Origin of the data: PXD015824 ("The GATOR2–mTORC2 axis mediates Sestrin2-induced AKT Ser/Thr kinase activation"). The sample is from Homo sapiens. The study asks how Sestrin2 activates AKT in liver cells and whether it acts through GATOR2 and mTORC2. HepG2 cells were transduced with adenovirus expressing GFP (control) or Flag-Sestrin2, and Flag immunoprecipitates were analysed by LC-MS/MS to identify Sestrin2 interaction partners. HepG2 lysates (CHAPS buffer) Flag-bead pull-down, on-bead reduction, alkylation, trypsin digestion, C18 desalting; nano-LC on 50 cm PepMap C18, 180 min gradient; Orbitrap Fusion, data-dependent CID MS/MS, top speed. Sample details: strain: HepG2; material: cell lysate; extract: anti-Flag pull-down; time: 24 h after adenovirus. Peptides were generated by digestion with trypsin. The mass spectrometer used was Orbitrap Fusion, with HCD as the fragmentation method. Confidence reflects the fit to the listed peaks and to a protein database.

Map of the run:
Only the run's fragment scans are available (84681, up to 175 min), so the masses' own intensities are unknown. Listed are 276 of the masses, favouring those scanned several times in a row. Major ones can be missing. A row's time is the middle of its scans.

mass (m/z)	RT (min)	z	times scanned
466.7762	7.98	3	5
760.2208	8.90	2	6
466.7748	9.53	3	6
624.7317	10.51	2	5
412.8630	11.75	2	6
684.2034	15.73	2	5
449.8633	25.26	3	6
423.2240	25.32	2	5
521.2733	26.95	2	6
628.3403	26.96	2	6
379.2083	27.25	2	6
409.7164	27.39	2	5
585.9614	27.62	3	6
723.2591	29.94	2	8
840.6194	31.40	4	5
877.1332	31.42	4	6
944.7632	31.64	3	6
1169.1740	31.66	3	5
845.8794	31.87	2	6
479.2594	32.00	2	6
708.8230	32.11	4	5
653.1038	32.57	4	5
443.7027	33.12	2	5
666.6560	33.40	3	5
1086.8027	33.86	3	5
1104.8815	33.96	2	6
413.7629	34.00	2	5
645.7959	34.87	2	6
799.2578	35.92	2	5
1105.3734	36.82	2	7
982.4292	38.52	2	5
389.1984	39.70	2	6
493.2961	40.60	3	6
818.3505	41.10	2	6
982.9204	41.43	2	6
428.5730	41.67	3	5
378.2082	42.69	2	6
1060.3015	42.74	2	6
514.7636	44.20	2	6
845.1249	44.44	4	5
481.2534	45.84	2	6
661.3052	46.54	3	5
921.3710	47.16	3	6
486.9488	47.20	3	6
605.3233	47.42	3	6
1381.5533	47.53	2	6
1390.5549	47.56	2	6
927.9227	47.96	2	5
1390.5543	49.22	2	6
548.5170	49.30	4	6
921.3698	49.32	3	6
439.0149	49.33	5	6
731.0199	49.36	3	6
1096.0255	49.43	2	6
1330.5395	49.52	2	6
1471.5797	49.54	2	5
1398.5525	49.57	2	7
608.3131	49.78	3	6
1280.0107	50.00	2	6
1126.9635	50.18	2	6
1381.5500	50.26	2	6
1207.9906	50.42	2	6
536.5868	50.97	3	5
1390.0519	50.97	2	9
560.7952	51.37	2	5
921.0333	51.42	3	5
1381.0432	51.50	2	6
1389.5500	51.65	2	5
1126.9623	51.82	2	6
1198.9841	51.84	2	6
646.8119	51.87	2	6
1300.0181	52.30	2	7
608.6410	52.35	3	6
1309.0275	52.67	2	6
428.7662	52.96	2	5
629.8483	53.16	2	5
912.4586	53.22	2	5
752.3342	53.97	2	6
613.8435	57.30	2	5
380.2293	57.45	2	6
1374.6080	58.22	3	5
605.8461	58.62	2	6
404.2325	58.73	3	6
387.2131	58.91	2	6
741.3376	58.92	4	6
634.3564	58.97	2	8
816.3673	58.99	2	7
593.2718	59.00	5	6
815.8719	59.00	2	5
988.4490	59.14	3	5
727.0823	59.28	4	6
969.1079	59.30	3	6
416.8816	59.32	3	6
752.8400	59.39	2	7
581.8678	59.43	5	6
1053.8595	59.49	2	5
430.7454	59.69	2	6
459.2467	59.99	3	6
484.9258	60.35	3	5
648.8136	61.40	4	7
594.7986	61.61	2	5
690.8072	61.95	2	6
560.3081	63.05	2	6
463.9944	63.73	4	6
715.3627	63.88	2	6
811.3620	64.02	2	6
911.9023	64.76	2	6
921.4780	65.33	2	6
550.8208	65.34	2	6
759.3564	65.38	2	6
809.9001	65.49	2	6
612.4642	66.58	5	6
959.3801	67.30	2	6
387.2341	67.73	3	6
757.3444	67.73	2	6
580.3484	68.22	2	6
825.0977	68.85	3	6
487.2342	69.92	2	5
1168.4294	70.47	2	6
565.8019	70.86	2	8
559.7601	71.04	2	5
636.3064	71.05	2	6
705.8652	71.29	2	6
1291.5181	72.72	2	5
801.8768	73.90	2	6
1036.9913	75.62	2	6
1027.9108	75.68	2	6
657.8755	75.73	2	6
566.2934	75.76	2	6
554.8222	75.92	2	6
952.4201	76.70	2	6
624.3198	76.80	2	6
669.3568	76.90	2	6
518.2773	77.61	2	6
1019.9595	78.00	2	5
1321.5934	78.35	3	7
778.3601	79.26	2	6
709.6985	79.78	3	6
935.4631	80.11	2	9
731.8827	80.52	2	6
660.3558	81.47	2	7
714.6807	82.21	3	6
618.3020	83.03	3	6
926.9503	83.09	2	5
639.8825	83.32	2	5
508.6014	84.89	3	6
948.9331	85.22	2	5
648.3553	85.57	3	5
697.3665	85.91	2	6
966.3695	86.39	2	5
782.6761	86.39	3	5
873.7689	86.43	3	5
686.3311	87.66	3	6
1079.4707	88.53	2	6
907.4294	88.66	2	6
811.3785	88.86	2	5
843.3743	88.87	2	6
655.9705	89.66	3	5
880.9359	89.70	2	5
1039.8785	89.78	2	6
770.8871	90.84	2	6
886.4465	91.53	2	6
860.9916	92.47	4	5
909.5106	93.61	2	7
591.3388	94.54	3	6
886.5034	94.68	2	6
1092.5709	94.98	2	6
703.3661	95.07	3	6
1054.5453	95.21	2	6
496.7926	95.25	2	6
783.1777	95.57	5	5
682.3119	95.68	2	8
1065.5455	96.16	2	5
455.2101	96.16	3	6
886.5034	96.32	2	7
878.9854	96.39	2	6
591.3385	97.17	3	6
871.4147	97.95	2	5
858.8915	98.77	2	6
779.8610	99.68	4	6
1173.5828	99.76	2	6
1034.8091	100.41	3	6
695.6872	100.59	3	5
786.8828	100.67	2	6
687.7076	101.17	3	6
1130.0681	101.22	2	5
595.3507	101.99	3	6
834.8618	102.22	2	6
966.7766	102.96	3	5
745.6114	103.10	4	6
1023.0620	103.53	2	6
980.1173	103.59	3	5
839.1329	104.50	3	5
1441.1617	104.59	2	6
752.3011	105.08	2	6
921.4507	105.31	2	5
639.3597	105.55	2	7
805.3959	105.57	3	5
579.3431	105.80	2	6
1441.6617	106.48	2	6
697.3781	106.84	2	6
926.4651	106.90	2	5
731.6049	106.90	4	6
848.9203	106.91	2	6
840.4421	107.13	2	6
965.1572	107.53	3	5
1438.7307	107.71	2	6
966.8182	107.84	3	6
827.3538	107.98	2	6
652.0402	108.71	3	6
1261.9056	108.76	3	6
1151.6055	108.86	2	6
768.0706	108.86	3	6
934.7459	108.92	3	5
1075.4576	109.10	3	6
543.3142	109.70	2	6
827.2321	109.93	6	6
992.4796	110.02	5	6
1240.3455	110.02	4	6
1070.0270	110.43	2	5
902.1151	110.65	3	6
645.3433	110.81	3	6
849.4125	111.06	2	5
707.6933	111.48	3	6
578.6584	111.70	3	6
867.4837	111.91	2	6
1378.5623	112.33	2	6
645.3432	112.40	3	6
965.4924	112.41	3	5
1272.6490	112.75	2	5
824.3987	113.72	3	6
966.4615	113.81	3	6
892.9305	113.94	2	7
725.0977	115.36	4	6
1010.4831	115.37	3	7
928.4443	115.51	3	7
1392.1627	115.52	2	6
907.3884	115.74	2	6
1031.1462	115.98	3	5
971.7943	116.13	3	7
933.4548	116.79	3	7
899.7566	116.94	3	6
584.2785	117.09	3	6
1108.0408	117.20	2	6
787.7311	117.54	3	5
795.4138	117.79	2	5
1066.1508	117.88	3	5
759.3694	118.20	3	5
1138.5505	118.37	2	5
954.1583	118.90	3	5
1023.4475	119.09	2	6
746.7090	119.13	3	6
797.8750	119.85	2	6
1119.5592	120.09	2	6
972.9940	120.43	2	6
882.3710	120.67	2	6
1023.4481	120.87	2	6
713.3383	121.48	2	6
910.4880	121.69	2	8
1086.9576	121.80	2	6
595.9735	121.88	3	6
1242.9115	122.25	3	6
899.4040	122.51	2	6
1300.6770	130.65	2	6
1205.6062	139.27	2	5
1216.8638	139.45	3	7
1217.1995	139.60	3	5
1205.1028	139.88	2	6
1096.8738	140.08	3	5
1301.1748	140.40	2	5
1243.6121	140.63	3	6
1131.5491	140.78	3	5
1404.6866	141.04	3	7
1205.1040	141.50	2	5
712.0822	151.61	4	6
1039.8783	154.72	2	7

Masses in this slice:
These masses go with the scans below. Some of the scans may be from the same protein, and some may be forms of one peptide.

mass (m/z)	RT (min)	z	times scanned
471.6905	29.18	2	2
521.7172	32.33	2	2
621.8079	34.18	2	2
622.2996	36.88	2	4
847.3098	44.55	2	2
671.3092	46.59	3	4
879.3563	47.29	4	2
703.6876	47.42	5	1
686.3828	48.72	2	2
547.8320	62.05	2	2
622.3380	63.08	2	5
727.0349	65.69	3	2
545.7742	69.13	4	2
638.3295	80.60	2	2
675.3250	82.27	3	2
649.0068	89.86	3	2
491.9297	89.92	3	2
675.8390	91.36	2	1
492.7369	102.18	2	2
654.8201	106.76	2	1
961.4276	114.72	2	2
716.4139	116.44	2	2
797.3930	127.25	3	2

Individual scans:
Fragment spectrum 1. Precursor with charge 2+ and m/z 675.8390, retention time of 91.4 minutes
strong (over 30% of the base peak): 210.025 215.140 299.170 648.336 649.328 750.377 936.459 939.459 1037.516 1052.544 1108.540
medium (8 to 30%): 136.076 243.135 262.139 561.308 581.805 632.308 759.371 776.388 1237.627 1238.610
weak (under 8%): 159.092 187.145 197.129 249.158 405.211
Peak labels: 649.328 = y5, 750.377 = y6, 936.459 = y7, 1037.516 = y8, 1108.540 = y9, 243.135 = b2, 632.308 = y5-NH3, 215.140 = a2, 159.092 = imm(W)
Call: ELATWTPTEFR (secure, 99%)
Source protein: Protein S100-A3 (S100A3, P33764)

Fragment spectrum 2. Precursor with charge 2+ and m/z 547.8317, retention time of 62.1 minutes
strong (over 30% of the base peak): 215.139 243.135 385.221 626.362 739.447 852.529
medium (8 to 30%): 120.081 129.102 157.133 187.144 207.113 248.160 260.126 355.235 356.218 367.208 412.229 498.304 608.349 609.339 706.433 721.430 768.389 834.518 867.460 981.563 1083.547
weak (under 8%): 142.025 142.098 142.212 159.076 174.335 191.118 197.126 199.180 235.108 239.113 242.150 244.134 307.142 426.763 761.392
Peak labels: 248.160 = y2, 385.221 = y3, 498.304 = y4, 626.362 = y5, 739.447 = y6, 852.529 = y7, 426.763 = y7^2, 981.563 = y8, 243.135 = b2, 356.218 = b3, 129.102 = y1-H2O, 367.208 = y3-H2O, 608.349 = y5-H2O, 609.339 = y5-NH3, 721.430 = y6-H2O, 834.518 = y7-H2O, 215.139 = a2, 239.113 = int HT, 242.150 = int LQ, 355.235 = int ILQ
Call: LEILQIHTK (secure, 99%)
Source protein: Transitional endoplasmic reticulum ATPase (VCP, P55072)

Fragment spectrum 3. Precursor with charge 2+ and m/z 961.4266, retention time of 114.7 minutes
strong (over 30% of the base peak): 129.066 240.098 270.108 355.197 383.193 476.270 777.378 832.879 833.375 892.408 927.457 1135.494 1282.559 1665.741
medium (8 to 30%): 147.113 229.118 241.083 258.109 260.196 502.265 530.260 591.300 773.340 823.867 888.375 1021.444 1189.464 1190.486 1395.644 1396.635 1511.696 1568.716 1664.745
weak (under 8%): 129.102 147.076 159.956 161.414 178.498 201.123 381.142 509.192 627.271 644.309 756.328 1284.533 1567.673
Peak labels: 147.113 = y1, 260.196 = y2, 476.270 = y4, 591.300 = y5, 777.378 = y6, 892.408 = y7, 1021.444 = y8, 1135.494 = y9, 1282.559 = y10, 1395.644 = y11, 1567.673 = y13, 1664.745 = y14, 832.879 = y14^2, 258.109 = b2, 129.102 = y1-H2O, 823.867 = y14-H2O^2, 240.098 = b2-H2O, 241.083 = b2-NH3, 509.192 = b5-H2O, 201.123 = int DL-CO, 229.118 = int DL, 270.108 = int PGD, 383.193 = int PGDL, 530.260 = int PGDLF, 644.309 = int PGDLFN, 833.375 = y14^2 iso1
Call: EQPGDLFNEDWDSELK (secure, 99%)
Source protein: Coordinator of PRMT5 and differentiation stimulator (COPRS, Q9NQ92)

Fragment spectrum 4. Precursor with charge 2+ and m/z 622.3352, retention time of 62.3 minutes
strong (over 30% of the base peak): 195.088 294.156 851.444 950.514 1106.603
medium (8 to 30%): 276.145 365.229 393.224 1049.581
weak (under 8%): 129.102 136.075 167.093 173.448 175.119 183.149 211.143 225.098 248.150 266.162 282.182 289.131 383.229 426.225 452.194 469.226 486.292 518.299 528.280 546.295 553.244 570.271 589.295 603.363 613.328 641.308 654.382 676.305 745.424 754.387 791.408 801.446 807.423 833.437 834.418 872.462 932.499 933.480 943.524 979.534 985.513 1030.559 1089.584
Peak labels: 175.119 = y1, 469.226 = y3, 570.271 = y4, 641.308 = y5, 754.387 = y6, 851.444 = y7, 426.225 = y7^2, 950.514 = y8, 1049.581 = y9, 1106.603 = y10, 195.088 = b2, 294.156 = b3, 393.224 = b4, 603.363 = b6, 289.131 = y2-NH3, 452.194 = y3-NH3, 553.244 = y4-NH3, 833.437 = y7-H2O, 834.418 = y7-NH3, 932.499 = y8-H2O, 933.480 = y8-NH3, 1089.584 = y10-NH3, 276.145 = b3-H2O, 167.093 = a2, 266.162 = a3, 365.229 = a4, 613.328 = prec-H2O^2, 183.149 = int PL-CO, 211.143 = int PL, 282.182 = int PLA, 383.229 = int PLAT, 546.295 = int PLATY, 136.075 = imm(Y)
Call: HGVVPLATYMR (secure, 99%)
Source protein: Large ribosomal subunit protein eL21 (RPL21, P46778)

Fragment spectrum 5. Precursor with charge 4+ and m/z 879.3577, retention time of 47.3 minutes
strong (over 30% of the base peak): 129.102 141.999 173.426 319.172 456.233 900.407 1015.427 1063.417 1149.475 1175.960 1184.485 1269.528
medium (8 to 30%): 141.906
Peak labels: 319.172 = y3, 456.233 = y4, 900.407 = y8, 1015.427 = y9
Call: DKSDEENC[+57.0215]AVATC[+57.0215]RPDEFQC[+57.0215]SDGNC[+57.0215]IHGSR (uncertain, 60%)
Source protein: Low-density lipoprotein receptor (LDLR, P01130), if the peptide is right

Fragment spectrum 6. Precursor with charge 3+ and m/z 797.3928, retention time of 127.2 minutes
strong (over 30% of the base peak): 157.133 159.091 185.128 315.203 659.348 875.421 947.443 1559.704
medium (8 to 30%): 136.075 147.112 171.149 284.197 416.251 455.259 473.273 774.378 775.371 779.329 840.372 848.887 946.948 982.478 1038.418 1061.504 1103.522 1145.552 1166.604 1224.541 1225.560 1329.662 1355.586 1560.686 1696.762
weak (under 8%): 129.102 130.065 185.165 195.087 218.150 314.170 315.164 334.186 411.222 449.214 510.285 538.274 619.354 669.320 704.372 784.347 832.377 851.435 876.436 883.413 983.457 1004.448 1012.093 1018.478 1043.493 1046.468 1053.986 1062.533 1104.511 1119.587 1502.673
Peak labels: 147.112 = y1, 218.150 = y2, 315.203 = y3, 416.251 = y4, 473.273 = y5, 659.348 = y6, 774.378 = y7, 875.421 = y8, 1061.504 = y9, 1355.586 = y11, 1502.673 = y12, 1559.704 = y13, 1696.762 = y14, 848.887 = y14^2, 946.948 = y16^2, 1004.448 = y17^2, 1053.986 = y18^2, 1103.522 = y19^2, 185.128 = b2, 284.197 = b3, 1166.604 = b11, 1329.662 = b12, 129.102 = y1-H2O, 455.259 = y5-H2O, 1043.493 = y9-H2O, 840.372 = y14-NH3^2, 157.133 = a2, 195.087 = int HG, 314.170 = int VVD, 334.186 = int PVH, 411.222 = int VVDP, 449.214 = int DPVH, 538.274 = int PVHGF, 669.320 = int PVHGFM, 136.075 = imm(Y), 159.091 = imm(W), 947.443 = y16^2 iso1
Call: AIVVDPVHGFMYWTDWGTPAK (secure, 99%)
Source protein: Low-density lipoprotein receptor (LDLR, P01130)

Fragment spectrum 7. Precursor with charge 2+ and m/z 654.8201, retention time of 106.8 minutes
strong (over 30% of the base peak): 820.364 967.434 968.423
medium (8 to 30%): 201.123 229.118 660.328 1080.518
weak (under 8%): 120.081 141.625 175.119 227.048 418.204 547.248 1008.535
Peak labels: 175.119 = y1, 418.204 = y3, 547.248 = y4, 660.328 = y5, 820.364 = y6, 967.434 = y7, 1080.518 = y8, 229.118 = b2, 201.123 = a2, 120.081 = imm(F)
Call: DLIFC[+57.0215]LENER (probable, 90%)
Source protein: Transcription initiation factor TFIID subunit 4 (TAF4, O00268)

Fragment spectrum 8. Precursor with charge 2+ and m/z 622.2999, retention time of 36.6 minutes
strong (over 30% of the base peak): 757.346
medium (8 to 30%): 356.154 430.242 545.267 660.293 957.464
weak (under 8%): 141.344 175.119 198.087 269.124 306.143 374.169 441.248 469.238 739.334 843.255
Peak labels: 175.119 = y1, 430.242 = y4, 545.267 = y5, 660.293 = y6, 757.346 = y7, 957.464 = y9, 374.169 = b4, 739.334 = y7-H2O, 269.124 = b3-H2O, 356.154 = b4-H2O, 469.238 = b5-H2O
Call: GTQSIPN[+0.9840]DSPAR (secure, 99%)
Source protein: Coordinator of PRMT5 and differentiation stimulator (COPRS, Q9NQ92)

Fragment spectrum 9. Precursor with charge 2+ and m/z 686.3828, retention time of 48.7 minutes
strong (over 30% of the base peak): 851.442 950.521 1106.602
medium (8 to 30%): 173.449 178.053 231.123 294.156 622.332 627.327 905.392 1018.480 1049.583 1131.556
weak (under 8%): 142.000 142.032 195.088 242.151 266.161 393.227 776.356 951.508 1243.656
Relative to scan 4, the neutral mass is about 128.10 Da heavier. Recurring here: scan 4's y7, y8, y9 and y10.
Peak labels: 851.442 = y7, 950.521 = y8, 1049.583 = y9, 1106.602 = y10, 1243.656 = y11, 622.332 = y11^2, 266.161 = b2, 195.088 = int HG, 294.156 = int HGV, 393.227 = int HGVV
Call: KHGVVPLATYMR (probable, 90%)
Source protein: Large ribosomal subunit protein eL21 (RPL21, P46778)

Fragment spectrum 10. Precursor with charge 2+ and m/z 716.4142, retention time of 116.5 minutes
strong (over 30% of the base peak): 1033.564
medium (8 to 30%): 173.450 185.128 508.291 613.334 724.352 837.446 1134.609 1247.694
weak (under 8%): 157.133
Peak labels: 508.291 = y4, 724.352 = y6, 837.446 = y7, 1033.564 = y9, 1134.609 = y10, 1247.694 = y11, 185.128 = b2, 157.133 = a2
Call: AILTPVLTDFSVR (secure, 99%)
Source protein: Intermembrane lipid transfer protein VPS13B (VPS13B, Q7Z7G8)

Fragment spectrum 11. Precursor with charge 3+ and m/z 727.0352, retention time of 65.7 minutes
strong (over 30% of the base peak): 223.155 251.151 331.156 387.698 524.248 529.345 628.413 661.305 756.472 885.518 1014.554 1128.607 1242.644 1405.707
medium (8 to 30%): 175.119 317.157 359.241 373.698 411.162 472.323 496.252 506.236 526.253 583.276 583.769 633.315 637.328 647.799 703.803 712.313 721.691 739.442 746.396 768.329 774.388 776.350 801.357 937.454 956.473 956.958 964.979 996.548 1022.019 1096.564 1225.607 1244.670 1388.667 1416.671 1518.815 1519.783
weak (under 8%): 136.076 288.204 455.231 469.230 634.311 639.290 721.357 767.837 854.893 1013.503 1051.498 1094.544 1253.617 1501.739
Peak labels: 175.119 = y1, 288.204 = y2, 359.241 = y3, 472.323 = y4, 529.345 = y5, 628.413 = y6, 756.472 = y7, 885.518 = y8, 1014.554 = y9, 1128.607 = y10, 1242.644 = y11, 1405.707 = y12, 964.979 = y17^2, 251.151 = b2, 524.248 = b5, 661.305 = b6, 331.156 = b6^2, 774.388 = b7, 387.698 = b7^2, 937.454 = b8, 469.230 = b8^2, 1051.498 = b9, 526.253 = b9^2, 583.276 = b10^2, 647.799 = b11^2, 712.313 = b12^2, 776.350 = b13^2, 739.442 = y7-NH3, 996.548 = y9-H2O, 1225.607 = y11-NH3, 1388.667 = y12-NH3, 956.473 = y17-NH3^2, 506.236 = b5-H2O, 703.803 = b12-NH3^2, 767.837 = b13-NH3^2, 223.155 = a2, 496.252 = a5, 633.315 = a6, 746.396 = a7, 721.357 = prec-NH3^3, 411.162 = int DSAH, 136.076 = imm(Y)
Call: HIDSAHLYNNEEQVGLAIR (secure, 99%)
Source protein: Aldo-keto reductase family 1 member C1 (AKR1C1, Q04828) (or a close relative)

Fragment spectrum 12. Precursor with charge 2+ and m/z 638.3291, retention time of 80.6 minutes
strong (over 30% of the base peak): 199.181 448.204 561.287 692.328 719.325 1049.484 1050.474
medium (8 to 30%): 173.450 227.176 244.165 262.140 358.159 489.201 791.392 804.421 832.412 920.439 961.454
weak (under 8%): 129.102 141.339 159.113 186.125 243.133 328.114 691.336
Peak labels: 262.140 = y2, 448.204 = y4, 561.287 = y5, 692.328 = y6, 791.392 = y7, 920.439 = y8, 1049.484 = y9, 227.176 = b2, 129.102 = y1-H2O, 199.181 = a2, 243.133 = int IE, 358.159 = int EEV, 489.201 = int EEVM
Call: LIEEVMIGEDK (secure, 99%)
Source protein: T-complex protein 1 subunit beta (CCT2, P78371)

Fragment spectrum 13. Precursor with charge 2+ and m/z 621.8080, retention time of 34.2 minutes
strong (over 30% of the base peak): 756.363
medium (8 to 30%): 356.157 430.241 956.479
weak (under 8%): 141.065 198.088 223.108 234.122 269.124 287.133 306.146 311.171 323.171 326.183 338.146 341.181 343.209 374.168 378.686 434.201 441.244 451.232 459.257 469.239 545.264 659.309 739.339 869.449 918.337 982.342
Against scan 8, this peptide measures about 0.98 Da lighter. Recurring here: that scan's b4, y4 and y5. Moved by the same mass: that scan's y6 to 659.309, y7 to 756.363, y9 to 956.479.
Peak labels: 343.209 = y3, 430.241 = y4, 545.264 = y5, 659.309 = y6, 756.363 = y7, 378.686 = y7^2, 869.449 = y8, 956.479 = y9, 287.133 = b3, 374.168 = b4, 326.183 = y3-NH3, 739.339 = y7-NH3, 141.065 = b2-H2O, 269.124 = b3-H2O, 356.157 = b4-H2O, 469.239 = b5-H2O
Call: GTQSIPNDSPAR (secure, 99%)
Source protein: Coordinator of PRMT5 and differentiation stimulator (COPRS, Q9NQ92)

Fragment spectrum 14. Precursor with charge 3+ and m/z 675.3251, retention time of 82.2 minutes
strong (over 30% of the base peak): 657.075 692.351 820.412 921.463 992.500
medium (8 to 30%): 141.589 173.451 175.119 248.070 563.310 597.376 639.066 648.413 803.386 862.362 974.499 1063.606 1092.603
Peak labels: 175.119 = y1, 563.310 = y5, 692.351 = y6, 820.412 = y7, 921.463 = y8, 992.500 = y9, 248.070 = b2, 862.362 = b8, 803.386 = y7-NH3, 974.499 = y9-H2O
Call: SC[+57.0215]LTEAEAAVATQETSTVR (probable, 90%)
Source protein: Low-density lipoprotein receptor (LDLR, P01130)

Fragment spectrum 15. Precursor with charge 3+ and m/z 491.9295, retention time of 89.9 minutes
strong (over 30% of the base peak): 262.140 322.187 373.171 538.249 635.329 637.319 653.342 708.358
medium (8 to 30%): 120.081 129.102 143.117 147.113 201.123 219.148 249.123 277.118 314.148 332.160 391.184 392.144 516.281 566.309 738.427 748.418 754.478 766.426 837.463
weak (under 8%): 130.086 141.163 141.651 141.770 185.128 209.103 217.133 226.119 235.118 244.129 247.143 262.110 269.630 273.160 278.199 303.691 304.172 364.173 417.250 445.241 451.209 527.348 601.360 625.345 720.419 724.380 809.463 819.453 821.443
Peak labels: 147.113 = y1, 262.140 = y2, 391.184 = y3, 538.249 = y4, 269.630 = y4^2, 637.319 = y5, 708.358 = y6, 821.443 = y7, 185.128 = b2, 322.187 = b3, 566.309 = b5, 653.342 = b6, 766.426 = b7, 837.463 = b8, 129.102 = y1-H2O, 130.086 = y1-NH3, 244.129 = y2-H2O, 373.171 = y3-H2O, 635.329 = b6-H2O, 748.418 = b7-H2O, 819.453 = b8-H2O, 625.345 = a6, 738.427 = a7, 809.463 = a8, 201.123 = int SL, 209.103 = int AH, 219.148 = int VF-CO, 235.118 = int HP, 247.143 = int VF, 249.123 = int FE-CO, 277.118 = int FE, 314.148 = int PFS-H2O, 332.160 = int PFS, 392.144 = int FED, 516.281 = int PFSLA, 120.081 = imm(F)
Call: LAHPFSLAVFEDK (secure, 99%)
Source protein: Low-density lipoprotein receptor (LDLR, P01130)

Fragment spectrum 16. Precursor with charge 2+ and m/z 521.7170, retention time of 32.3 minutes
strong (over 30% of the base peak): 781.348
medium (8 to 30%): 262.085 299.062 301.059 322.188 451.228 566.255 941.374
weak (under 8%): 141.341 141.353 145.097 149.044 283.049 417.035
Peak labels: 322.188 = y2, 451.228 = y3, 566.255 = y4, 781.348 = y6, 941.374 = y7, 262.085 = b2
Call: TC[+57.0215]SQDEFR (secure, 99%)
Source protein: Low-density lipoprotein receptor (LDLR, P01130)

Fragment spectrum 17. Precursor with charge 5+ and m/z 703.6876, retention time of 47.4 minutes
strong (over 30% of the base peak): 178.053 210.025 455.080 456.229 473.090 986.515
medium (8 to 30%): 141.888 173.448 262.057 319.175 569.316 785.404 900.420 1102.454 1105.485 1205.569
Peak labels: 319.175 = y3, 456.229 = y4, 569.316 = y5, 900.420 = y8, 1102.454 = y10
Call: DKSDEENC[+57.0215]AVATC[+57.0215]RPDEFQC[+57.0215]SDGNC[+57.0215]IHGSR (uncertain, 60%)
Source protein: Low-density lipoprotein receptor (LDLR, P01130), if the peptide is right

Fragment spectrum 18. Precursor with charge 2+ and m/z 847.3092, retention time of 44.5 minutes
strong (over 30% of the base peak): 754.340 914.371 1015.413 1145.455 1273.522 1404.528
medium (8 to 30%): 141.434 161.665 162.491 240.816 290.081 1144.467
Peak labels: 754.340 = y6, 914.371 = y7, 1015.413 = y8, 1144.467 = y9, 1273.522 = y10, 1404.528 = y11, 290.081 = b2
Call: EC[+57.0215]MEETC[+57.0215]SYEEAR (secure, 99%)
Source protein: Coagulation factor X (F10, P00742)

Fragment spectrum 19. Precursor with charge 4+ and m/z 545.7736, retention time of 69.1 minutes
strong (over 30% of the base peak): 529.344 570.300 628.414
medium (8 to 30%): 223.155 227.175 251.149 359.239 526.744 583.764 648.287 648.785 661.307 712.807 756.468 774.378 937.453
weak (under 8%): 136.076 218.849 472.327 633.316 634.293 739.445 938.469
Against scan 11, the neutral mass is about 0.98 Da heavier. The peaks in common include that scan's b6, b7, b8, y3, y4, y5, y6 and y7. Moved by the same mass, divided by the ion's charge: scan 11's b9^2 to 526.744, b10^2 to 583.764, b11^2 to 648.287, b12^2 to 712.807.
Peak labels: 359.239 = y3, 472.327 = y4, 529.344 = y5, 628.414 = y6, 756.468 = y7, 251.149 = b2, 661.307 = b6, 774.378 = b7, 937.453 = b8, 526.744 = b9^2, 583.764 = b10^2, 648.287 = b11^2, 712.807 = b12^2, 739.445 = y7-NH3, 223.155 = a2, 136.076 = imm(Y), 648.785 = b11^2 iso1
Call: HIDSAHLYN[+0.9840]NEEQVGLAIR (favoured, 80%); else HIDSAHLYNN[+0.9840]EEQVGLAIR (outside chance, 15%)
Positional isomers that this scan does not fully resolve.
Source protein: Aldo-keto reductase family 1 member C1 (AKR1C1, Q04828) (or a close relative)

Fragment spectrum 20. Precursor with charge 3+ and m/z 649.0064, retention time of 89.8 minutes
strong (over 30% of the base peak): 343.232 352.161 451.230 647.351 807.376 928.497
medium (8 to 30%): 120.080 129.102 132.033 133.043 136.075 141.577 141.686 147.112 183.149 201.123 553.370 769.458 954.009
Peak labels: 147.112 = y1, 343.232 = y3, 553.370 = y5, 928.497 = y8, 352.161 = b3, 451.230 = b4, 647.351 = b6, 807.376 = b7, 129.102 = y1-H2O, 133.043 = imm(C(cam))
Call: DVHVPVC[+57.0215]PLC[+57.0215]NTPIPVK (secure, 99%)
Source protein: AN1-type zinc finger protein 2A (ZFAND2A, Q8N6M9)

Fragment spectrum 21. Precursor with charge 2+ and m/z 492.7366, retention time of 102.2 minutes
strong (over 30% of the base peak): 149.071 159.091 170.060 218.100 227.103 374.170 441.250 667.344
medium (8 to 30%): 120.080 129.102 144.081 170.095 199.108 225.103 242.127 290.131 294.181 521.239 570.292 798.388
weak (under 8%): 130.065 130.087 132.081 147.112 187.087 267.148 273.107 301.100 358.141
Peak labels: 147.112 = y1, 294.181 = y2, 441.250 = y3, 570.292 = y4, 667.344 = y5, 798.388 = y6, 129.102 = y1-H2O, 130.087 = y1-NH3, 290.131 = a2, 199.108 = int PE-CO, 227.103 = int PE, 358.141 = int MPE, 374.170 = int PEF, 521.239 = int PEFF, 120.080 = imm(F), 159.091 = imm(W)
Call: WMPEFFK (secure, 99%)
Source protein: Katanin p60 ATPase-containing subunit A1 (KATNA1, O75449)

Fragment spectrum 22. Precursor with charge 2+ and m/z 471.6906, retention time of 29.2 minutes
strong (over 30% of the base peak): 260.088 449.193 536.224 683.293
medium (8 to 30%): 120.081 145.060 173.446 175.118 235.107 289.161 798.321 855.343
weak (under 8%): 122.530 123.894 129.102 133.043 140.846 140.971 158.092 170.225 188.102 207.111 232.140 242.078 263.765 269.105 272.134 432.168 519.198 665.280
Peak labels: 175.118 = y1, 232.140 = y2, 289.161 = y3, 449.193 = y4, 536.224 = y5, 683.293 = y6, 798.321 = y7, 855.343 = y8, 145.060 = b2, 260.088 = b3, 158.092 = y1-NH3, 272.134 = y3-NH3, 432.168 = y4-NH3, 519.198 = y5-NH3, 665.280 = y6-H2O, 242.078 = b3-H2O, 207.111 = int FS-CO, 235.107 = int FS, 120.081 = imm(F), 133.043 = imm(C(cam))
Call: SGDFSC[+57.0215]GGR (secure, 99%)
Source protein: Low-density lipoprotein receptor (LDLR, P01130)

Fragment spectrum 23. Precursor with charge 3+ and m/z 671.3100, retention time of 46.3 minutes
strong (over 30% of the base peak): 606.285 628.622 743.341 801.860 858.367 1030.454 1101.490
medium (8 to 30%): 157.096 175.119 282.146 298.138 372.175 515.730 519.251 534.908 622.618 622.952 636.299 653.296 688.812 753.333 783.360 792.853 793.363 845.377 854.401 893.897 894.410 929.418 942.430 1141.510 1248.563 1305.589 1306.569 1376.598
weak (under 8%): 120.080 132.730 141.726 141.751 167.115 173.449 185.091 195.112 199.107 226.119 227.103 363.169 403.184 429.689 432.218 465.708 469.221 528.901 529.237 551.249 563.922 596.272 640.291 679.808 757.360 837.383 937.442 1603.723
Peak labels: 175.119 = y1, 432.218 = y3, 519.251 = y4, 606.285 = y5, 743.341 = y6, 372.175 = y6^2, 858.367 = y7, 429.689 = y7^2, 1030.454 = y9, 515.730 = y9^2, 1101.490 = y10, 551.249 = y10^2, 1248.563 = y11, 1305.589 = y12, 653.296 = y12^2, 688.812 = y13^2, 753.333 = y14^2, 801.860 = y15^2, 845.377 = y16^2, 893.897 = y17^2, 596.272 = y17^3, 942.430 = y18^2, 628.622 = y18^3, 226.119 = b3, 636.299 = b7, 363.169 = y6-H2O^2, 679.808 = y13-H2O^2, 792.853 = y15-H2O^2, 157.096 = int PS-CO, 185.091 = int PS, 195.112 = int PP, 199.107 = int PE-CO, 227.103 = int PE, 282.146 = int PPS, 298.138 = int PEA, 120.080 = imm(F)
Call: GAPPSPEAGFATADHSSQER (secure, 99%)
Source protein: Coordinator of PRMT5 and differentiation stimulator (COPRS, Q9NQ92)

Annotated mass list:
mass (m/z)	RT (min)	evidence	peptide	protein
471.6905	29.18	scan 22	SGDFSC[+57.0215]GGR	LDLR
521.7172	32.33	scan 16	TC[+57.0215]SQDEFR	LDLR
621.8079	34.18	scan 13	GTQSIPNDSPAR	COPRS
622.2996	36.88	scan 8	GTQSIPN[+0.9840]DSPAR	COPRS
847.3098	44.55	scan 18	EC[+57.0215]MEETC[+57.0215]SYEEAR	F10
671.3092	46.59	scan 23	GAPPSPEAGFATADHSSQER	COPRS
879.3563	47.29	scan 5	DKSDEENC[+57.0215]AVATC[+57.0215]RPDEFQC[+57.0215]SDGNC[+57.0215]IHGSR (uncertain)	LDLR, if the peptide is right
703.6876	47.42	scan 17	DKSDEENC[+57.0215]AVATC[+57.0215]RPDEFQC[+57.0215]SDGNC[+57.0215]IHGSR (uncertain)	LDLR, if the peptide is right
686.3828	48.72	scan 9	KHGVVPLATYMR	RPL21
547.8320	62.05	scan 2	LEILQIHTK	VCP
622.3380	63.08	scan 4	HGVVPLATYMR	RPL21
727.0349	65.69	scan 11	HIDSAHLYNNEEQVGLAIR	AKR1C1 (or a close relative)
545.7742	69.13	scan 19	HIDSAHLYN[+0.9840]NEEQVGLAIR (site uncertain)	AKR1C1 (or a close relative)
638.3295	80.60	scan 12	LIEEVMIGEDK	CCT2
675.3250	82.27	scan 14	SC[+57.0215]LTEAEAAVATQETSTVR	LDLR
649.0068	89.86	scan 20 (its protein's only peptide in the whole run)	DVHVPVC[+57.0215]PLC[+57.0215]NTPIPVK	ZFAND2A (rests on one peptide)
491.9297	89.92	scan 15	LAHPFSLAVFEDK	LDLR
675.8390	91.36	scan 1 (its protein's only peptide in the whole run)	ELATWTPTEFR	S100A3 (rests on one peptide)
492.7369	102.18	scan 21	WMPEFFK	KATNA1
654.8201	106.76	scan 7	DLIFC[+57.0215]LENER	TAF4
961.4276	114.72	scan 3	EQPGDLFNEDWDSELK	COPRS
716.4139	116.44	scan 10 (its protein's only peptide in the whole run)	AILTPVLTDFSVR	VPS13B (rests on one peptide)
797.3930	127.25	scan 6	AIVVDPVHGFMYWTDWGTPAK	LDLR

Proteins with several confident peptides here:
- Scans 3, 8, 13 and 23: 3 peptides of Coordinator of PRMT5 and differentiation stimulator (COPRS, Q9NQ92). These scans cover residues 27-46, 58-69 and 106-121 of its 184 residues.
- Scans 4 and 9: 2 peptides of Large ribosomal subunit protein eL21 (RPL21, P46778). These scans cover residues 21-32 of its 160 residues.
- Scans 6, 14, 15, 16 and 22: 5 peptides of Low-density lipoprotein receptor (LDLR, P01130). These scans cover residues 70-78, 108-115, 521-541, 605-617 and 710-728 of its 860 residues. Scans 5 and 17 may belong here too.